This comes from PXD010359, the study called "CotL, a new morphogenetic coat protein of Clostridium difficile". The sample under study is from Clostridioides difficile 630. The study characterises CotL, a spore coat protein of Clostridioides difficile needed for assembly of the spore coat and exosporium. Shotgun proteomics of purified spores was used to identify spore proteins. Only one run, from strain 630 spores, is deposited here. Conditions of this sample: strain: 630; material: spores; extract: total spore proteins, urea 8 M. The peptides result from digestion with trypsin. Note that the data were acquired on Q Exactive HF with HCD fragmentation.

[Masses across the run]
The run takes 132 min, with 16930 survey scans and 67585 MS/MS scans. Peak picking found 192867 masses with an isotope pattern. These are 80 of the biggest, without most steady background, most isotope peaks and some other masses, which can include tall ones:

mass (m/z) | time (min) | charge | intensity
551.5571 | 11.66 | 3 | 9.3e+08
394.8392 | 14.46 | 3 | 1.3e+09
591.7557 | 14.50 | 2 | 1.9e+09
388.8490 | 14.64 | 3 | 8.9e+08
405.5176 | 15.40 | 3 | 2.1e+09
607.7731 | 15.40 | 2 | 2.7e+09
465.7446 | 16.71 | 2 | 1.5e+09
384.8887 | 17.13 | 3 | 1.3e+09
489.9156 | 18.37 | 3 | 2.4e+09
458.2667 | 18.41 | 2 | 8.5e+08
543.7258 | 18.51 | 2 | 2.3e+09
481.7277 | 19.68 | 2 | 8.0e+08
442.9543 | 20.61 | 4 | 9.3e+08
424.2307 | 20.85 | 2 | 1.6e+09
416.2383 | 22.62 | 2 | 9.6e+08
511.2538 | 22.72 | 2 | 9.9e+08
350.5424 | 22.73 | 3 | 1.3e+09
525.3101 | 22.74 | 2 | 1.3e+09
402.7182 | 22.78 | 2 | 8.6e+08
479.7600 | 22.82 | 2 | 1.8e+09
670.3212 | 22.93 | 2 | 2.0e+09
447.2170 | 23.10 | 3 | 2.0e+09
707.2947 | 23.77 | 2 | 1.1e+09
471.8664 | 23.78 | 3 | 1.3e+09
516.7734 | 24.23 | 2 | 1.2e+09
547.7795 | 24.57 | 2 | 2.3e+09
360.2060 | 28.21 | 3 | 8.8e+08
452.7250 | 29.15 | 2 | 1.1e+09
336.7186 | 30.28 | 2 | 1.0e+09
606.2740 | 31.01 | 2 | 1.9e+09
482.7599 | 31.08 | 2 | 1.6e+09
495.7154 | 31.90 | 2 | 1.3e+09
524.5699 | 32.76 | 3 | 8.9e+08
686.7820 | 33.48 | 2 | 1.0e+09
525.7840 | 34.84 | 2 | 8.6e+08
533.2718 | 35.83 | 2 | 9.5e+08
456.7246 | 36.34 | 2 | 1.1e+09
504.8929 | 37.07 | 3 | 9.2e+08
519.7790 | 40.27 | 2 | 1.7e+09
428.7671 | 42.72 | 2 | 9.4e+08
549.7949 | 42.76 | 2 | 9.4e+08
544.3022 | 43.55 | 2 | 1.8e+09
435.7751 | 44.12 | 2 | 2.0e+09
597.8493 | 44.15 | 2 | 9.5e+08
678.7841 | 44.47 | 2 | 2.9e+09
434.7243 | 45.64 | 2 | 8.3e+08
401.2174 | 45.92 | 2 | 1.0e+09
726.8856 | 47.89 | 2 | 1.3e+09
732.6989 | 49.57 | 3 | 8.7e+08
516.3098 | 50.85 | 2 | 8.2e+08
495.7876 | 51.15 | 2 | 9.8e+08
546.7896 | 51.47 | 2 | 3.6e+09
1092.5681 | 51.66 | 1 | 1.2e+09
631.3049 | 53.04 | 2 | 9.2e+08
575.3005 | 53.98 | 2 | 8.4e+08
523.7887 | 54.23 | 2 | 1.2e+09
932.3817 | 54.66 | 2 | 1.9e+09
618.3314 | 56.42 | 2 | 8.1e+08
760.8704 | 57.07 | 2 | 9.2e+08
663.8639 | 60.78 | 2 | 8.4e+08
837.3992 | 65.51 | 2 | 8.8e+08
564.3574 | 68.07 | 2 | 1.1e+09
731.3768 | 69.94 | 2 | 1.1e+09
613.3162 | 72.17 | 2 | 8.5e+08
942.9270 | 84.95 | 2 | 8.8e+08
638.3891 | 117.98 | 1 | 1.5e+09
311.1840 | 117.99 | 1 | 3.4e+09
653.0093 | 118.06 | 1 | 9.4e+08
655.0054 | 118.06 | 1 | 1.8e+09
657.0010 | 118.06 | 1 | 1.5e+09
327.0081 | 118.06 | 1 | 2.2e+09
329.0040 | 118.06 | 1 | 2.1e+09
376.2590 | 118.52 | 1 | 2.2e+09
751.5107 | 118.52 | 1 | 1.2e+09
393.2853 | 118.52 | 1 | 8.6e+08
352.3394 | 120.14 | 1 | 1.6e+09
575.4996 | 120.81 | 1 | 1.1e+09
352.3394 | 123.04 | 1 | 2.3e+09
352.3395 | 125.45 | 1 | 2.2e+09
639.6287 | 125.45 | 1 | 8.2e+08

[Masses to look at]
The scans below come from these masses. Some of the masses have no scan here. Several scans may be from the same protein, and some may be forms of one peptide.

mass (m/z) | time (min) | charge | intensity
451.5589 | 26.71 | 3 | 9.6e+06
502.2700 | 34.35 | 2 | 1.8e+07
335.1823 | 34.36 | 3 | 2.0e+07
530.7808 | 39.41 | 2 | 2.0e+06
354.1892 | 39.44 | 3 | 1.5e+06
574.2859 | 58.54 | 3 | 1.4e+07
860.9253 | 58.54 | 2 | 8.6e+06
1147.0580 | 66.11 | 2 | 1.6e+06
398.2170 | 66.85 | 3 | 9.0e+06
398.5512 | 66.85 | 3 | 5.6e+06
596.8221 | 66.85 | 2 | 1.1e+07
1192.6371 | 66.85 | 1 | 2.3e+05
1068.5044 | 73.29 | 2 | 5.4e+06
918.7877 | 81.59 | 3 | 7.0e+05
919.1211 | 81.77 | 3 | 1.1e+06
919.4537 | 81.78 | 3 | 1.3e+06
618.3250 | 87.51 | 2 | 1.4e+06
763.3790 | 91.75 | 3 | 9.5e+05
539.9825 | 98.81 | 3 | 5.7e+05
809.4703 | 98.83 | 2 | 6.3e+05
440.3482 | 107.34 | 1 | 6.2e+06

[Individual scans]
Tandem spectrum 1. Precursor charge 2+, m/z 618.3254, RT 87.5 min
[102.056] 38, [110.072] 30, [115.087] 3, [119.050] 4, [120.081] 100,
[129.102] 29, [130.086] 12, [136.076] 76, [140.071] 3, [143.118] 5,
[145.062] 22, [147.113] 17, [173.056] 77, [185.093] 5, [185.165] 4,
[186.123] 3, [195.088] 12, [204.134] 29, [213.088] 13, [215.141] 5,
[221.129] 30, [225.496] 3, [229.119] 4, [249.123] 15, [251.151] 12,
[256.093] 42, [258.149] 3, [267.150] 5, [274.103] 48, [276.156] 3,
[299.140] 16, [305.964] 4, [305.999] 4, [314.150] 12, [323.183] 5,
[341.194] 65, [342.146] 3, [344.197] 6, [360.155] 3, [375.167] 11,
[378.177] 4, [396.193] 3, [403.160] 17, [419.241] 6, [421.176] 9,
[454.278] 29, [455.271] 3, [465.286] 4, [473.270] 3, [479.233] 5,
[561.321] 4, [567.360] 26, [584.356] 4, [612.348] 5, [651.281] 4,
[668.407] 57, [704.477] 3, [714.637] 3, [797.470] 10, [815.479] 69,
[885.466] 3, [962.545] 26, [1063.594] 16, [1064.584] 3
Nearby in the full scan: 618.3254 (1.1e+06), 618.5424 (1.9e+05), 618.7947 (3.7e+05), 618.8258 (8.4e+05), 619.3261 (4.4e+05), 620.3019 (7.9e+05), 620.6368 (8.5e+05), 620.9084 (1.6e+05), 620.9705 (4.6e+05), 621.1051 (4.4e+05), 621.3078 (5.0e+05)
Marked peaks: imm E = 102.056; imm H = 110.072; imm F = 120.081; y1-H2O = 129.102; y1-NH3 = 130.086; a1 = 145.062; y1 = 147.113; b1 = 173.056; y2-H2O = 186.123; internal HG = 195.088; y2 = 204.134; internal TI = 215.141; internal TF-CO = 221.129; internal TF = 249.123; internal LH = 251.151; b2-H2O = 256.093; b2 = 274.103; y3-H2O = 323.183; y3 = 341.194; internal TFF = 396.193; b3-H2O = 403.160; b3 = 421.176; y4 = 454.278; internal TILH = 465.286; y5 = 567.360; b5-H2O = 651.281; y6 = 668.407; y7-H2O = 797.470; y7 = 815.479; y8 = 962.545; y9 = 1063.594
Match: [+43.0058]-ETFFTILHGK, fairly high
Protein: Thiamine biosynthesis protein ThiH (thiH, Q186R5)

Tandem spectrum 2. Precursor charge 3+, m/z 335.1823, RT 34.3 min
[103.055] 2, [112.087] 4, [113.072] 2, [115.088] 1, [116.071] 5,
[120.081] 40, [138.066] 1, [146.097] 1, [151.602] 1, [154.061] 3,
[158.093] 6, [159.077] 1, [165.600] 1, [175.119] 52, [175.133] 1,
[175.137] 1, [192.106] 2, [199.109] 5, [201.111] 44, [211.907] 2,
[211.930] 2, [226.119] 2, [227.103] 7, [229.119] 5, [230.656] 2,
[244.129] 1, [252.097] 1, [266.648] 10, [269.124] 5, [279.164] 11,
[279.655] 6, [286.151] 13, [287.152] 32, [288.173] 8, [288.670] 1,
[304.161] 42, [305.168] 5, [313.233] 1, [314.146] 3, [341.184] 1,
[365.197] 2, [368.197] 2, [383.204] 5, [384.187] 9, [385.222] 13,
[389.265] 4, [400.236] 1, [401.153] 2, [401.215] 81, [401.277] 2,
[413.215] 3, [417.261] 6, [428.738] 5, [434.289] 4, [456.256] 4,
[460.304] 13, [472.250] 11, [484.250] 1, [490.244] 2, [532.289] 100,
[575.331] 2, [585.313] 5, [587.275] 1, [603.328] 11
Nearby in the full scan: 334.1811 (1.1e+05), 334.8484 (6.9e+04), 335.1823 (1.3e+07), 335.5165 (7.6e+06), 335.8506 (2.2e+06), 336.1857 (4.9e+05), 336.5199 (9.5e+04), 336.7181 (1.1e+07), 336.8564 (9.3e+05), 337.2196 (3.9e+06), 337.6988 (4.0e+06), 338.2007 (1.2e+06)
Marked peaks: imm R-NH3 = 112.087; imm F = 120.081; y1-NH3 = 158.093; y1 = 175.119; y3-H2O++ = 192.106; internal PE-CO = 199.109; y3++ = 201.111; internal PE = 227.103; internal LD = 229.119; b4++ = 266.648; y2-H2O = 286.151; b2-NH3 = 287.152; y2 = 304.161; y3-H2O = 383.204; y3-NH3 = 384.187; internal RLD = 385.222; a3 = 389.265; b3-NH3 = 400.236; y3 = 401.215; b3 = 417.261; y7++ = 428.738; internal RLDA = 456.256; y4 = 472.250; b4 = 532.289; a5 = 575.331; b5-H2O = 585.313; y5 = 587.275; b5 = 603.328
Match: FRLDAPER, high
Protein: Thiamine biosynthesis protein ThiH (thiH, Q186R5)

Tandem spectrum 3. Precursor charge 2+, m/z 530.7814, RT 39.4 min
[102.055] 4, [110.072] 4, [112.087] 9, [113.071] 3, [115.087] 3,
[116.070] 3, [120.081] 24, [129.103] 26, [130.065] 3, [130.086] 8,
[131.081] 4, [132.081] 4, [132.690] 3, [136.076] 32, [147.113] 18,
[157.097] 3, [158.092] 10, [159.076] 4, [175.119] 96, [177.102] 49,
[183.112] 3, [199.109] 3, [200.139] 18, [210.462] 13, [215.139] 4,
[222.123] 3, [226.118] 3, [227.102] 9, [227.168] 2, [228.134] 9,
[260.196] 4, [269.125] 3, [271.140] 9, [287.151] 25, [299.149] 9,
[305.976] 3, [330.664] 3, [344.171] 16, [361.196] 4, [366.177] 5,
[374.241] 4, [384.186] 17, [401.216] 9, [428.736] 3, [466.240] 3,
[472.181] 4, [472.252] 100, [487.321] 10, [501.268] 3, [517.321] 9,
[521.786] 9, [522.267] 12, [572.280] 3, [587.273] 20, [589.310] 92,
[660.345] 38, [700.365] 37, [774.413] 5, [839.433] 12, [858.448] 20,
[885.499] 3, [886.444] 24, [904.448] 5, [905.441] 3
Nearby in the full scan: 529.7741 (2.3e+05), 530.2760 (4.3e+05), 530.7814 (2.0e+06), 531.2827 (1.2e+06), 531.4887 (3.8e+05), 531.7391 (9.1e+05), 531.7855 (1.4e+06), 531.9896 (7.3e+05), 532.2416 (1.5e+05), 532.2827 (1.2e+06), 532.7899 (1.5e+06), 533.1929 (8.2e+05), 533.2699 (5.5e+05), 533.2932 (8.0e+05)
Against scan 2, the neutral mass is about 57.02 Da heavier. The peaks in common include that scan's y1, y3, y4, y5 and y7++. Shifted by that mass: that scan's b4 to 589.310, b5 to 660.345.
Marked peaks: imm E = 102.055; imm R-NH3 = 112.087; imm F = 120.081; y1-NH3 = 158.092; y1 = 175.119; a1 = 177.102; internal PE-CO = 199.109; internal PE = 227.102; b2-NH3 = 344.171; b2 = 361.196; y3-NH3 = 384.186; y3 = 401.216; y7++ = 428.736; y4 = 472.252; p-NH3++ = 522.267; b4-NH3 = 572.280; y5 = 587.273; b4 = 589.310; b5 = 660.345; y6 = 700.365; y7-NH3 = 839.433; a7 = 858.448; b7 = 886.444
Match: [+57.0215]-FRLDAPER, fairly high
Protein: Thiamine biosynthesis protein ThiH (thiH, Q186R5)

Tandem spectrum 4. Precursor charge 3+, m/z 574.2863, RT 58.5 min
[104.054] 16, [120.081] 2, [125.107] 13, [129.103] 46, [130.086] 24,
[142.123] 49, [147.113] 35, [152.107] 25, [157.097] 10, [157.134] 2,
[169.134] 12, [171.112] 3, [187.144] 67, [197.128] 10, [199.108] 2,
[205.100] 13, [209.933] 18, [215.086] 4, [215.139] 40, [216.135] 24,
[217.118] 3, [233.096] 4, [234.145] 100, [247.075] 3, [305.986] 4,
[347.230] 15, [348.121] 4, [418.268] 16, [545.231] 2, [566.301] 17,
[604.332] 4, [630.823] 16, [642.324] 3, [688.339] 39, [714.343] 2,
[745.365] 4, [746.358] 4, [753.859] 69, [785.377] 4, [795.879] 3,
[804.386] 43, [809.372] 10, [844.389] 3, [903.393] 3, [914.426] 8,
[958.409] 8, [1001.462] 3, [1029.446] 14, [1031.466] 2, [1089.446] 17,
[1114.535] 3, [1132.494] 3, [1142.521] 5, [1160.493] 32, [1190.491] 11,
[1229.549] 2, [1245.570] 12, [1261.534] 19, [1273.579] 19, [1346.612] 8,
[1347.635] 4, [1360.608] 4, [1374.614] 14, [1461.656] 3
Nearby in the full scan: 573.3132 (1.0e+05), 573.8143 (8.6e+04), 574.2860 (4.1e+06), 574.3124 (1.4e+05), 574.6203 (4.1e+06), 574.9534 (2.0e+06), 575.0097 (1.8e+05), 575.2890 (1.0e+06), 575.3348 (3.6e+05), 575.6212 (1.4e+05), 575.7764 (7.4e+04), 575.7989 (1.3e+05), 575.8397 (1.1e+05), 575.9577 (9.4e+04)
Marked peaks: imm M = 104.054; y1-H2O = 129.103; y1-NH3 = 130.086; y1 = 147.113; a2 = 187.144; b2-H2O = 197.128; internal TM-CO = 205.100; internal TM-H2O = 215.086; b2 = 215.139; y2-H2O = 216.135; y2-NH3 = 217.118; internal TM = 233.096; y2 = 234.145; internal MD = 247.075; y3 = 347.230; internal TMD = 348.121; y4 = 418.268; y10++ = 566.301; y6 = 604.332; y11++ = 630.823; y12++ = 688.339; y13++ = 753.859; y14-NH3++ = 795.879; y14++ = 804.386; b12 = 1374.614
Match: LTMDEIREEGEAISK, high
Protein: Thiamine biosynthesis protein ThiH (thiH, Q186R5)

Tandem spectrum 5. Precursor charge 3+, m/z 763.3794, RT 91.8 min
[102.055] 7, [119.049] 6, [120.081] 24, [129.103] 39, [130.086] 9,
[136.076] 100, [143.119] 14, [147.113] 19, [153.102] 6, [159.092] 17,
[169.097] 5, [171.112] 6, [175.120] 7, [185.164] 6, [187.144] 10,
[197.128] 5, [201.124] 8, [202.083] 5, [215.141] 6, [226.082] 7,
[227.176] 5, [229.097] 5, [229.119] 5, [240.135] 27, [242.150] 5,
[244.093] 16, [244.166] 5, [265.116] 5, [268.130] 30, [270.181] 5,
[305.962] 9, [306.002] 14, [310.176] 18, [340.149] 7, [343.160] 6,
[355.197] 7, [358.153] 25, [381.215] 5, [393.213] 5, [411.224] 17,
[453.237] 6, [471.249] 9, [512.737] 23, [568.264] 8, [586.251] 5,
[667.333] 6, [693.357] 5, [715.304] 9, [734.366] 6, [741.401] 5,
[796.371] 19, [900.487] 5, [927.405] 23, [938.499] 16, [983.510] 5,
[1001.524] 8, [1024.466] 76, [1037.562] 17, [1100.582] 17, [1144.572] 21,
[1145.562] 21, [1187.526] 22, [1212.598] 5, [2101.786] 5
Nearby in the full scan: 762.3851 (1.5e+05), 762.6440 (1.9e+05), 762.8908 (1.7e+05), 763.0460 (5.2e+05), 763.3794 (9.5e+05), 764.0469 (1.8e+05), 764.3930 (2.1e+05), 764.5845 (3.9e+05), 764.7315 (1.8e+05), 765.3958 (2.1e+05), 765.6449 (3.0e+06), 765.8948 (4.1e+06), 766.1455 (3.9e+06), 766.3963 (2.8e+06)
Marked peaks: a1 = 102.055; imm F = 120.081; y1-H2O = 129.103; y1-NH3 = 130.086; imm Y = 136.076; internal IG-CO = 143.119; y1 = 147.113; internal IG = 171.112; internal SI = 201.124; internal EV = 229.119; b2-H2O = 240.135; y2 = 310.176; internal PSIG = 355.197; y8++ = 512.737; y4 = 568.264; internal PMEVE = 586.251; y5 = 667.333; b7-H2O = 741.401; y6 = 796.371; y7 = 927.405; b9-H2O = 983.510; b9 = 1001.524; y8 = 1024.466; b10 = 1100.582; y9 = 1187.526
Match: EKFPSIGIEVYPMEVEEYK picked at isotope +1, high
Protein: Thiamine biosynthesis protein ThiH (thiH, Q186R5)

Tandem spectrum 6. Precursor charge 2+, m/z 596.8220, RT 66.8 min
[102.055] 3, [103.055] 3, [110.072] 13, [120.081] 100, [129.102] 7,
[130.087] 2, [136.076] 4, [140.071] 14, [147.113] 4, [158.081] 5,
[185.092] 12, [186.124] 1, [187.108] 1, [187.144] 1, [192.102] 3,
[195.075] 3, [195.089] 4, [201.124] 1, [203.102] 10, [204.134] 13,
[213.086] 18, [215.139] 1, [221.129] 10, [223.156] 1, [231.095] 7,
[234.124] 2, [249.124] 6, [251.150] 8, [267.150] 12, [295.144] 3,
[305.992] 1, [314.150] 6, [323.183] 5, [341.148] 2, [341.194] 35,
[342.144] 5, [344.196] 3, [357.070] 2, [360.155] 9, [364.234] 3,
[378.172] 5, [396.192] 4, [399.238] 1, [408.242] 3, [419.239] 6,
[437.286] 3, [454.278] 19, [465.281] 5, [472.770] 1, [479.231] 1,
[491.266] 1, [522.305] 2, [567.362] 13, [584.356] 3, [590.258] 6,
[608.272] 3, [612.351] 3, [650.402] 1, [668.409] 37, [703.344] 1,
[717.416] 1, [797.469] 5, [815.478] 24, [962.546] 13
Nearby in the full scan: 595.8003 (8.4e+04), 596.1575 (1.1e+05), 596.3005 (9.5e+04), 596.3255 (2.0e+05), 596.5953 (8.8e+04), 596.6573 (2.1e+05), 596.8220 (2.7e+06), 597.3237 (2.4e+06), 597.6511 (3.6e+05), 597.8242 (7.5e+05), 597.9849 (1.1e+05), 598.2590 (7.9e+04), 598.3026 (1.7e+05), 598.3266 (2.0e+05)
Against scan 1, the neutral mass is about 43.01 Da lighter. Shared peaks include scan 1's y1, y2, y3, y4, y5, y6, y7 and y8. Moved by the same mass: that scan's b2 to 231.095.
Marked peaks: a1 = 102.055; imm H = 110.072; imm F = 120.081; y1-H2O = 129.102; y1-NH3 = 130.087; y1 = 147.113; y2-H2O = 186.124; y2-NH3 = 187.108; internal TI-CO = 187.144; internal HG = 195.089; a2 = 203.102; y2 = 204.134; b2-H2O = 213.086; internal TI = 215.139; internal TF-CO = 221.129; internal LH-CO = 223.156; b2 = 231.095; internal TF = 249.124; internal LH = 251.150; internal FF-CO = 267.150; internal FF = 295.144; y3-H2O = 323.183; y3 = 341.194; b3-H2O = 360.155; internal ILH = 364.234; internal TFF = 396.192; y7-H2O++ = 399.238; y7++ = 408.242; y4 = 454.278; internal TILH = 465.281; y8-H2O++ = 472.770; y5 = 567.362; b5-H2O = 608.272; y6-H2O = 650.402; y6 = 668.409; y7-H2O = 797.469; y7 = 815.478; y8 = 962.546
Match: ETFFTILHGK, high
Protein: Thiamine biosynthesis protein ThiH (thiH, Q186R5)

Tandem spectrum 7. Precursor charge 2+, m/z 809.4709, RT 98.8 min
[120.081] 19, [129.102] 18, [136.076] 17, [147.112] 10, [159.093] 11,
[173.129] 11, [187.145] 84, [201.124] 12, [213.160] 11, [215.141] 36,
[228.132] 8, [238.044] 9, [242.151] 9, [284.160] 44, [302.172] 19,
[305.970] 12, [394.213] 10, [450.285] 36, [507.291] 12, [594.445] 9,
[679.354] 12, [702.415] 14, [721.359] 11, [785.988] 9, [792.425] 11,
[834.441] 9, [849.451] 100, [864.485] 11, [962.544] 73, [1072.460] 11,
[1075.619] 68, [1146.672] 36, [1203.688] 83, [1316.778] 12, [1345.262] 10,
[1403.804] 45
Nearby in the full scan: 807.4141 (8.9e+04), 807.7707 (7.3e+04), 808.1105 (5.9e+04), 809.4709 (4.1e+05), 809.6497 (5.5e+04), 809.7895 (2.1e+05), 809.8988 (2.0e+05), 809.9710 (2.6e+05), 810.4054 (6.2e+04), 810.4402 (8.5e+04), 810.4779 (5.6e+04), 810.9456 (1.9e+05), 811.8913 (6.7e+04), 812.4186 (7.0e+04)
Marked peaks: imm F = 120.081; y1-H2O = 129.102; y1 = 147.112; internal LS-CO = 173.129; a2 = 187.145; internal LS = 201.124; b2 = 215.141; internal IGA = 242.151; b3-H2O = 284.160; b3 = 302.172; y3 = 450.285; y5 = 679.354; y13++ = 702.415; y6 = 792.425; y7 = 849.451; y8 = 962.544; y9 = 1075.619; y10 = 1146.672; y11 = 1203.688; y12 = 1316.778; y13 = 1403.804
Match: TLSIGALLGLNDFRK, high
Protein: Thiamine biosynthesis protein ThiH (thiH, Q186R5)

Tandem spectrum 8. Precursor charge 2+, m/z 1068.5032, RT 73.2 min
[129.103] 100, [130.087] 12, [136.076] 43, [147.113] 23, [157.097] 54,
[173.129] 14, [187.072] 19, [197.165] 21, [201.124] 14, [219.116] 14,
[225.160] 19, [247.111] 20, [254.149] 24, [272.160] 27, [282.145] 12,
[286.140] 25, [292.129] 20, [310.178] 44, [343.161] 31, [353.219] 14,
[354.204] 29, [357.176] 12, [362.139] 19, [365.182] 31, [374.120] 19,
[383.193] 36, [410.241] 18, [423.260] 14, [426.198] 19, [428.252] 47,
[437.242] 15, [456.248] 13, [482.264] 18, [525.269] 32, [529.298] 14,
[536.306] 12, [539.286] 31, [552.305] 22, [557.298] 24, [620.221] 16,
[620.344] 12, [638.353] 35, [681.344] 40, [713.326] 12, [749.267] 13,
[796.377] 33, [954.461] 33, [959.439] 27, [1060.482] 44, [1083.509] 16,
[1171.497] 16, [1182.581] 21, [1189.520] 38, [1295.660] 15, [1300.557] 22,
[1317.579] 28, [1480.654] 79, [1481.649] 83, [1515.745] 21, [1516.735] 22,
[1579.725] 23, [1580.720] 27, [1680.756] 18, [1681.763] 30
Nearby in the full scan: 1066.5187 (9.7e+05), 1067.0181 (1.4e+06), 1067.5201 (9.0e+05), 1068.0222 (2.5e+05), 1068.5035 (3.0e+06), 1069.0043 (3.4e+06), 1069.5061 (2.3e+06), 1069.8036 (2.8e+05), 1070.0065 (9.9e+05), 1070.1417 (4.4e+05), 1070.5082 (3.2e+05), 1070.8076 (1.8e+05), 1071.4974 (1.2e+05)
Marked peaks: a2 = 129.103; y1-NH3 = 130.087; imm Y = 136.076; y1 = 147.113; b2 = 157.097; internal TV-CO = 173.129; internal EG = 187.072; internal TV = 201.124; internal GLT-H2O = 254.149; internal GLT = 272.160; b3 = 286.140; internal YQ = 292.129; y2 = 310.178; b4 = 343.161; internal DEE = 374.120; y3 = 423.260; a5 = 428.252; b5 = 456.248; a6 = 529.298; b6-H2O = 539.286; y4 = 552.305; b6 = 557.298; b7-H2O = 638.353; y5 = 681.344; y6 = 796.377; y7 = 959.439; y8 = 1060.482; y9-H2O = 1171.497; y9 = 1189.520; y10-NH3 = 1300.557; y10 = 1317.579; y11 = 1480.654; y11 M+1 = 1481.649; y12 = 1579.725; y12 M+1 = 1580.720; y13 = 1680.756; y13 M+1 = 1681.763
Match: GVEGLTVYQETYDEEIYK, high
Protein: Thiamine biosynthesis protein ThiH (thiH, Q186R5)

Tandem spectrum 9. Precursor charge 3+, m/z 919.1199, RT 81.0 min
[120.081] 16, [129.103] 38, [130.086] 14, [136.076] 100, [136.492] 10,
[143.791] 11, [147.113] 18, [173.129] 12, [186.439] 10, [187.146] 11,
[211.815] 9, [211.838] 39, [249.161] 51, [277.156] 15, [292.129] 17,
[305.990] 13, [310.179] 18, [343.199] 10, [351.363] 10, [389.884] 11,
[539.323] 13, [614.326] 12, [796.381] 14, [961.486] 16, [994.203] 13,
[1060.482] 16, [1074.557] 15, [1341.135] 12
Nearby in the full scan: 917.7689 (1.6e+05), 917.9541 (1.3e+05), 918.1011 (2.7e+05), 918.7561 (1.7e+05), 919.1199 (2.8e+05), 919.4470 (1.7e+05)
Marked peaks: y1-H2O = 129.103; y1-NH3 = 130.086; imm Y = 136.076; y1 = 147.113; a2 = 249.161; b2 = 277.156; internal YQ = 292.129; y2 = 310.179; internal VDK = 343.199; y6 = 796.381; b9 = 961.486; y8 = 1060.482
Match: YIVDKGVEGLTVYQETYDEEIYK picked at isotope +1, fairly high
Protein: Thiamine biosynthesis protein ThiH (thiH, Q186R5)

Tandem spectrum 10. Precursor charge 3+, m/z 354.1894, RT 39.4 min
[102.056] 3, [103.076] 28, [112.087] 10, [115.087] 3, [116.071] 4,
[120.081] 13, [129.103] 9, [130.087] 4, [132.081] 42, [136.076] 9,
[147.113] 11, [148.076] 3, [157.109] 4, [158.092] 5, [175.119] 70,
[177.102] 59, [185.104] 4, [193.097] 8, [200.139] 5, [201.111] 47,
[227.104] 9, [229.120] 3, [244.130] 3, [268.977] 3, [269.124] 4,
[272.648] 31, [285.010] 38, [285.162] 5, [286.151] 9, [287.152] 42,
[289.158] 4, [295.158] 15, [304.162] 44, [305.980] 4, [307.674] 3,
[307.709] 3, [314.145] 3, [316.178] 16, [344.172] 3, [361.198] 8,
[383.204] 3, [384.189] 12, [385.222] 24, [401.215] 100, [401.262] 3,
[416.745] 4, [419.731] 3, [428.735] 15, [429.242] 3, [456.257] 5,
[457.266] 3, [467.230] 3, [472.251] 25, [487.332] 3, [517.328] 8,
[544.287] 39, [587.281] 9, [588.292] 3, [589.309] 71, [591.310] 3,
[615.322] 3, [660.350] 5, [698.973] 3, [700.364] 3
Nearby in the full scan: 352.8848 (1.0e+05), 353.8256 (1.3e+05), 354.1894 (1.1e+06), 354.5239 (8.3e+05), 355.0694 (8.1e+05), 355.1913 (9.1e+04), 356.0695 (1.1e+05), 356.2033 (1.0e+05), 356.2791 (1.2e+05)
The same neutral mass as scan 3, at another charge and at about the same time. The peaks in common include that scan's b4, b5, y1, y3, y4, y5, y6 and y7++.
Marked peaks: imm E = 102.056; imm R-NH3 = 112.087; imm F = 120.081; y1-H2O = 157.109; y1-NH3 = 158.092; y1 = 175.119; a1 = 177.102; y3++ = 201.111; internal PE = 227.104; internal LD = 229.120; y2-H2O = 286.151; b4++ = 295.158; y2 = 304.162; b2-NH3 = 344.172; b2 = 361.198; y3-H2O = 383.204; y3-NH3 = 384.189; internal RLD = 385.222; y3 = 401.215; y7-H2O++ = 419.731; y7++ = 428.735; internal RLDA = 456.257; y4 = 472.251; y5 = 587.281; b4 = 589.309; b5 = 660.350; y6 = 700.364
Match: [+57.0215]-FRLDAPER, fairly high
Protein: Thiamine biosynthesis protein ThiH (thiH, Q186R5)

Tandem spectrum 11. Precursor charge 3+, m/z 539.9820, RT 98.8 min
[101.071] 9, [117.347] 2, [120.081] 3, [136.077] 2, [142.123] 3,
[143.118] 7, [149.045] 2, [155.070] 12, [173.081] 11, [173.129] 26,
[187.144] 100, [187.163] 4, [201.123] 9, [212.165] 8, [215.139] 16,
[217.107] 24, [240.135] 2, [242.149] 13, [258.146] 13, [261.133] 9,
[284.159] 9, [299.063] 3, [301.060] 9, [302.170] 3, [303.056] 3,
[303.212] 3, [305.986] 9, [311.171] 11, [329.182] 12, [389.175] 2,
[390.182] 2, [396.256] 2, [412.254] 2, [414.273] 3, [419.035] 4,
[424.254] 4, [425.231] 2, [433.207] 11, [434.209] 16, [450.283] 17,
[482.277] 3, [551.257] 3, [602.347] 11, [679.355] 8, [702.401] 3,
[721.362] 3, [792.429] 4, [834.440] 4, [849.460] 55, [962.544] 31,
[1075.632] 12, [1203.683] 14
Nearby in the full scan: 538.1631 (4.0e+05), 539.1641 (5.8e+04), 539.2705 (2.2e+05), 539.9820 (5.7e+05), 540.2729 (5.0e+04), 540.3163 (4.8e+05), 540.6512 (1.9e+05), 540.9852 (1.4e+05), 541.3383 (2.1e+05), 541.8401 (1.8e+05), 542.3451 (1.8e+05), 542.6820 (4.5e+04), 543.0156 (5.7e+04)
Same neutral mass as scan 7, at another charge and at about the same time. Shared peaks include that scan's y3, y5, y6, y7, y8, y9, y11 and y13++.
Marked peaks: imm F = 120.081; internal LS-CO = 173.129; a2 = 187.144; internal LS = 201.123; b2 = 215.139; internal SIG-H2O = 240.135; internal IGA = 242.149; internal SIG = 258.146; b3-H2O = 284.159; b3 = 302.170; y2 = 303.212; internal SIGA = 329.182; y7++ = 425.231; y3 = 450.283; y11++ = 602.347; y5 = 679.355; y13++ = 702.401; y6 = 792.429; y7 = 849.460; y8 = 962.544; y9 = 1075.632; y11 = 1203.683
Match: TLSIGALLGLNDFRK, high
Protein: Thiamine biosynthesis protein ThiH (thiH, Q186R5)

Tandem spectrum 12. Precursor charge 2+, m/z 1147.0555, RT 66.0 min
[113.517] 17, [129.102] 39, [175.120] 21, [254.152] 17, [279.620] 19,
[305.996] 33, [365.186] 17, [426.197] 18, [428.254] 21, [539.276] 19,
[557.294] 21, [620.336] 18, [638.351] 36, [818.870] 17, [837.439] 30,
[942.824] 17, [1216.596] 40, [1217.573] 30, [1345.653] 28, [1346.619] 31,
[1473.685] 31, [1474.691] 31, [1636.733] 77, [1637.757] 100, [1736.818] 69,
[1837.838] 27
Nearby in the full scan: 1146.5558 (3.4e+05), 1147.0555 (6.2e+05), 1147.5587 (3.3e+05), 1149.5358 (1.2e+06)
Marked peaks: a2 = 129.102; y1 = 175.120; b6-H2O = 539.276; b6 = 557.294; b7-H2O = 638.351; y12++ = 818.870; y6 = 837.439; y9 = 1216.596; y10 = 1345.653; y11 = 1473.685; y11 M+1 = 1474.691; y12 = 1636.733
Match: GVEGLTVYQETYDEEIYKR picked at isotope +1, fairly high
Protein: Thiamine biosynthesis protein ThiH (thiH, Q186R5)

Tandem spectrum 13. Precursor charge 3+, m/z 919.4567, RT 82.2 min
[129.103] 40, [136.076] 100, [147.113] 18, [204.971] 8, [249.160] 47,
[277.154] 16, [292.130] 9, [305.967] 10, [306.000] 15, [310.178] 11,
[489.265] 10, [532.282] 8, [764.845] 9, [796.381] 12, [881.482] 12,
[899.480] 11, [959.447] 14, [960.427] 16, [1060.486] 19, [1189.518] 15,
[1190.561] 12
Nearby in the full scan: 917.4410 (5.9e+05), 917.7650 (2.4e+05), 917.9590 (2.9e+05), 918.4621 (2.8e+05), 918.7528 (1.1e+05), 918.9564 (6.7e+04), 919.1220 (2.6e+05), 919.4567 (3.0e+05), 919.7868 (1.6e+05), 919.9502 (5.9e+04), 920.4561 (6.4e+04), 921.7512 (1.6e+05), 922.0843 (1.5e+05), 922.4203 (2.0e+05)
Marked peaks: y1-H2O = 129.103; imm Y = 136.076; y1 = 147.113; a2 = 249.160; b2 = 277.154; internal YQ = 292.130; y2 = 310.178; y6 = 796.381; y7 = 959.447; y8 = 1060.486; y9 = 1189.518
Match: YIVDKGVEGLTVYQETYDEEIYK picked at isotope +2, fairly high
Protein: Thiamine biosynthesis protein ThiH (thiH, Q186R5)

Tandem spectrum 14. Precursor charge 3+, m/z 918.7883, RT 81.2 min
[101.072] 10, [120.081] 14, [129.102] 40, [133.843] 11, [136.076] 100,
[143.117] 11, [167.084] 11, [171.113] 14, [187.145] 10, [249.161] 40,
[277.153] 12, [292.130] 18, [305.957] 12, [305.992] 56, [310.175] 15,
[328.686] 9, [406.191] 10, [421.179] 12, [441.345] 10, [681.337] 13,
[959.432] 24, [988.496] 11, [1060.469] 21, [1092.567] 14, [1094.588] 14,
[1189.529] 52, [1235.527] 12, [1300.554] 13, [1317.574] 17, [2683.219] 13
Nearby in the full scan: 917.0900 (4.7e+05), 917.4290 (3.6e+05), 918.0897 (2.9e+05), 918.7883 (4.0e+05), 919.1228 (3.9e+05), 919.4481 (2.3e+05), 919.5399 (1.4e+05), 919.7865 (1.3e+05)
Relative to scan 8, the neutral mass is about 618.35 Da heavier. Shared peaks include that scan's y2, y5, y7, y8, y9 and y10.
Marked peaks: imm Q = 101.072; y1-H2O = 129.102; imm Y = 136.076; internal GL-CO = 143.117; internal GL = 171.113; a2 = 249.161; b2 = 277.153; y2 = 310.175; y5 = 681.337; y7 = 959.432; y8 = 1060.469; y9 = 1189.529; y10-NH3 = 1300.554; y10 = 1317.574
Match: YIVDKGVEGLTVYQETYDEEIYK, fairly high
Protein: Thiamine biosynthesis protein ThiH (thiH, Q186R5)

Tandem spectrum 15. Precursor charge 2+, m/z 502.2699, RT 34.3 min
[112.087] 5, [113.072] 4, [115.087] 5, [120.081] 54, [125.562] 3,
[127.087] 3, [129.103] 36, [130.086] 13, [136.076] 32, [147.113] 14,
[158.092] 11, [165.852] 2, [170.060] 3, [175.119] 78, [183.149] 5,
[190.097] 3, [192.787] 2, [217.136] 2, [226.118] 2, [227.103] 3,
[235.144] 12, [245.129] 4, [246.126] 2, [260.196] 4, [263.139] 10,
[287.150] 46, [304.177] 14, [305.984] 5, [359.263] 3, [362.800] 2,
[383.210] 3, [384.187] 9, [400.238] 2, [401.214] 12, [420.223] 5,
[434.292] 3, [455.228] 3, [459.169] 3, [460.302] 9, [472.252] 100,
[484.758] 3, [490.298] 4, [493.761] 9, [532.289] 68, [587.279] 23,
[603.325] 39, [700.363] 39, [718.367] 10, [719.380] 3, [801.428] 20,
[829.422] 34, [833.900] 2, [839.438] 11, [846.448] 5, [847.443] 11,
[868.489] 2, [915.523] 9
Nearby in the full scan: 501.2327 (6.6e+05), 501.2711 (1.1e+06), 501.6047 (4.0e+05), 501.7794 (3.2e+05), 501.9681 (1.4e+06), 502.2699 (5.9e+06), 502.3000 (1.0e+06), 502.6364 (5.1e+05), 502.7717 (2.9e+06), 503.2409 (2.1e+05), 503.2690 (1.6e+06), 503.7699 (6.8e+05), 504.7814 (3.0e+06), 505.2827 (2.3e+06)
Same neutral mass as scan 2, in a different charge state and at about the same time. Recurring here: that scan's b4, b5, y1, y3, y4 and y5.
Marked peaks: imm R-NH3 = 112.087; imm F = 120.081; y1-NH3 = 158.092; y1 = 175.119; internal PE = 227.103; b2-NH3 = 287.150; b2 = 304.177; y3-NH3 = 384.187; b3-NH3 = 400.238; y3 = 401.214; y7-NH3++ = 420.223; y4-NH3 = 455.228; y4 = 472.252; p-NH3++ = 493.761; b4 = 532.289; y5 = 587.279; b5 = 603.325; y6 = 700.363; a7 = 801.428; b7 = 829.422; y7-NH3 = 839.438
Match: FRLDAPER, high
Protein: Thiamine biosynthesis protein ThiH (thiH, Q186R5)

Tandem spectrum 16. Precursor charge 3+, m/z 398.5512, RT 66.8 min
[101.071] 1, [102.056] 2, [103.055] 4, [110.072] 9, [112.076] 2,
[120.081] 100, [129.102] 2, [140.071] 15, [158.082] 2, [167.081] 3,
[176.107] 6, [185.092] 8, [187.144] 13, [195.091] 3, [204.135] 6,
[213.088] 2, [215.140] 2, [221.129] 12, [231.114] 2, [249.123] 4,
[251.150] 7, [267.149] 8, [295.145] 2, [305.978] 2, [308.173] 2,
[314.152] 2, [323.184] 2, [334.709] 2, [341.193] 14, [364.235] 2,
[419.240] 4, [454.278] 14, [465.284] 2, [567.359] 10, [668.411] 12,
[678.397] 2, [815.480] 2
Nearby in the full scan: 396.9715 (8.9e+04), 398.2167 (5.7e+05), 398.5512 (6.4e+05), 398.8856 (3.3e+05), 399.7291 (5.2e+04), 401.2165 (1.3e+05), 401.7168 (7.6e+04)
Marked peaks: a1 = 102.056; imm H = 110.072; imm F = 120.081; y1-H2O = 129.102; internal TI-CO = 187.144; y2 = 204.135; b2-H2O = 213.088; internal TI = 215.140; internal TF-CO = 221.129; internal TF-H2O = 231.114; internal TF = 249.123; internal LH = 251.150; internal FF-CO = 267.149; internal FF = 295.145; internal LHG = 308.173; y3-H2O = 323.184; y6++ = 334.709; y3 = 341.193; internal ILH = 364.235; y4 = 454.278; internal TILH = 465.284; y5 = 567.359; y6 = 668.411; y7 = 815.480
Match: ETFFTILHGK picked at isotope +1, high
Protein: Thiamine biosynthesis protein ThiH (thiH, Q186R5)

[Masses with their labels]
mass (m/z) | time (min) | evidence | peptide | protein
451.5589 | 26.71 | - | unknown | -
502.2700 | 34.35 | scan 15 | FRLDAPER | thiH
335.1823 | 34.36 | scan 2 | FRLDAPER | thiH
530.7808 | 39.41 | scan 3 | [+57.0215]-FRLDAPER | thiH
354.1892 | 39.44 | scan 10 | [+57.0215]-FRLDAPER | thiH
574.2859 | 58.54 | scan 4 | LTMDEIREEGEAISK | thiH
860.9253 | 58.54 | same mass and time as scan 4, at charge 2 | LTMDEIREEGEAISK | thiH
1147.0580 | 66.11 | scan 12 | GVEGLTVYQETYDEEIYKR picked at isotope +1 | thiH
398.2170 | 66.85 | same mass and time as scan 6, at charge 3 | ETFFTILHGK | thiH
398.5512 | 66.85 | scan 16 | ETFFTILHGK picked at isotope +1 | thiH
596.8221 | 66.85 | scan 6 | ETFFTILHGK | thiH
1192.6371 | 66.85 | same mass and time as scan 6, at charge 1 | ETFFTILHGK | thiH
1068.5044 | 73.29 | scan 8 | GVEGLTVYQETYDEEIYK | thiH
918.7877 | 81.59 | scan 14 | YIVDKGVEGLTVYQETYDEEIYK | thiH
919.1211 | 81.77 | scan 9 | YIVDKGVEGLTVYQETYDEEIYK picked at isotope +1 | thiH
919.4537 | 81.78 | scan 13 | YIVDKGVEGLTVYQETYDEEIYK picked at isotope +2 | thiH
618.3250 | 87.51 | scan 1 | [+43.0058]-ETFFTILHGK | thiH
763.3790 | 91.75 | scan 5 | EKFPSIGIEVYPMEVEEYK picked at isotope +1 | thiH
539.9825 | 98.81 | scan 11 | TLSIGALLGLNDFRK | thiH
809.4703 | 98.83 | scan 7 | TLSIGALLGLNDFRK | thiH
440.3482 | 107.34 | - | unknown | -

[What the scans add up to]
- Scans 1, 2, 3, 4, 5, 6, 7, 8, 9, 10, 11, 12, 13, 14, 15 and 16: 8 peptides of Thiamine biosynthesis protein ThiH (thiH, Q186R5). These scans cover residues 104-118, 149-191, 203-210 and 218-242 of its 367 residues.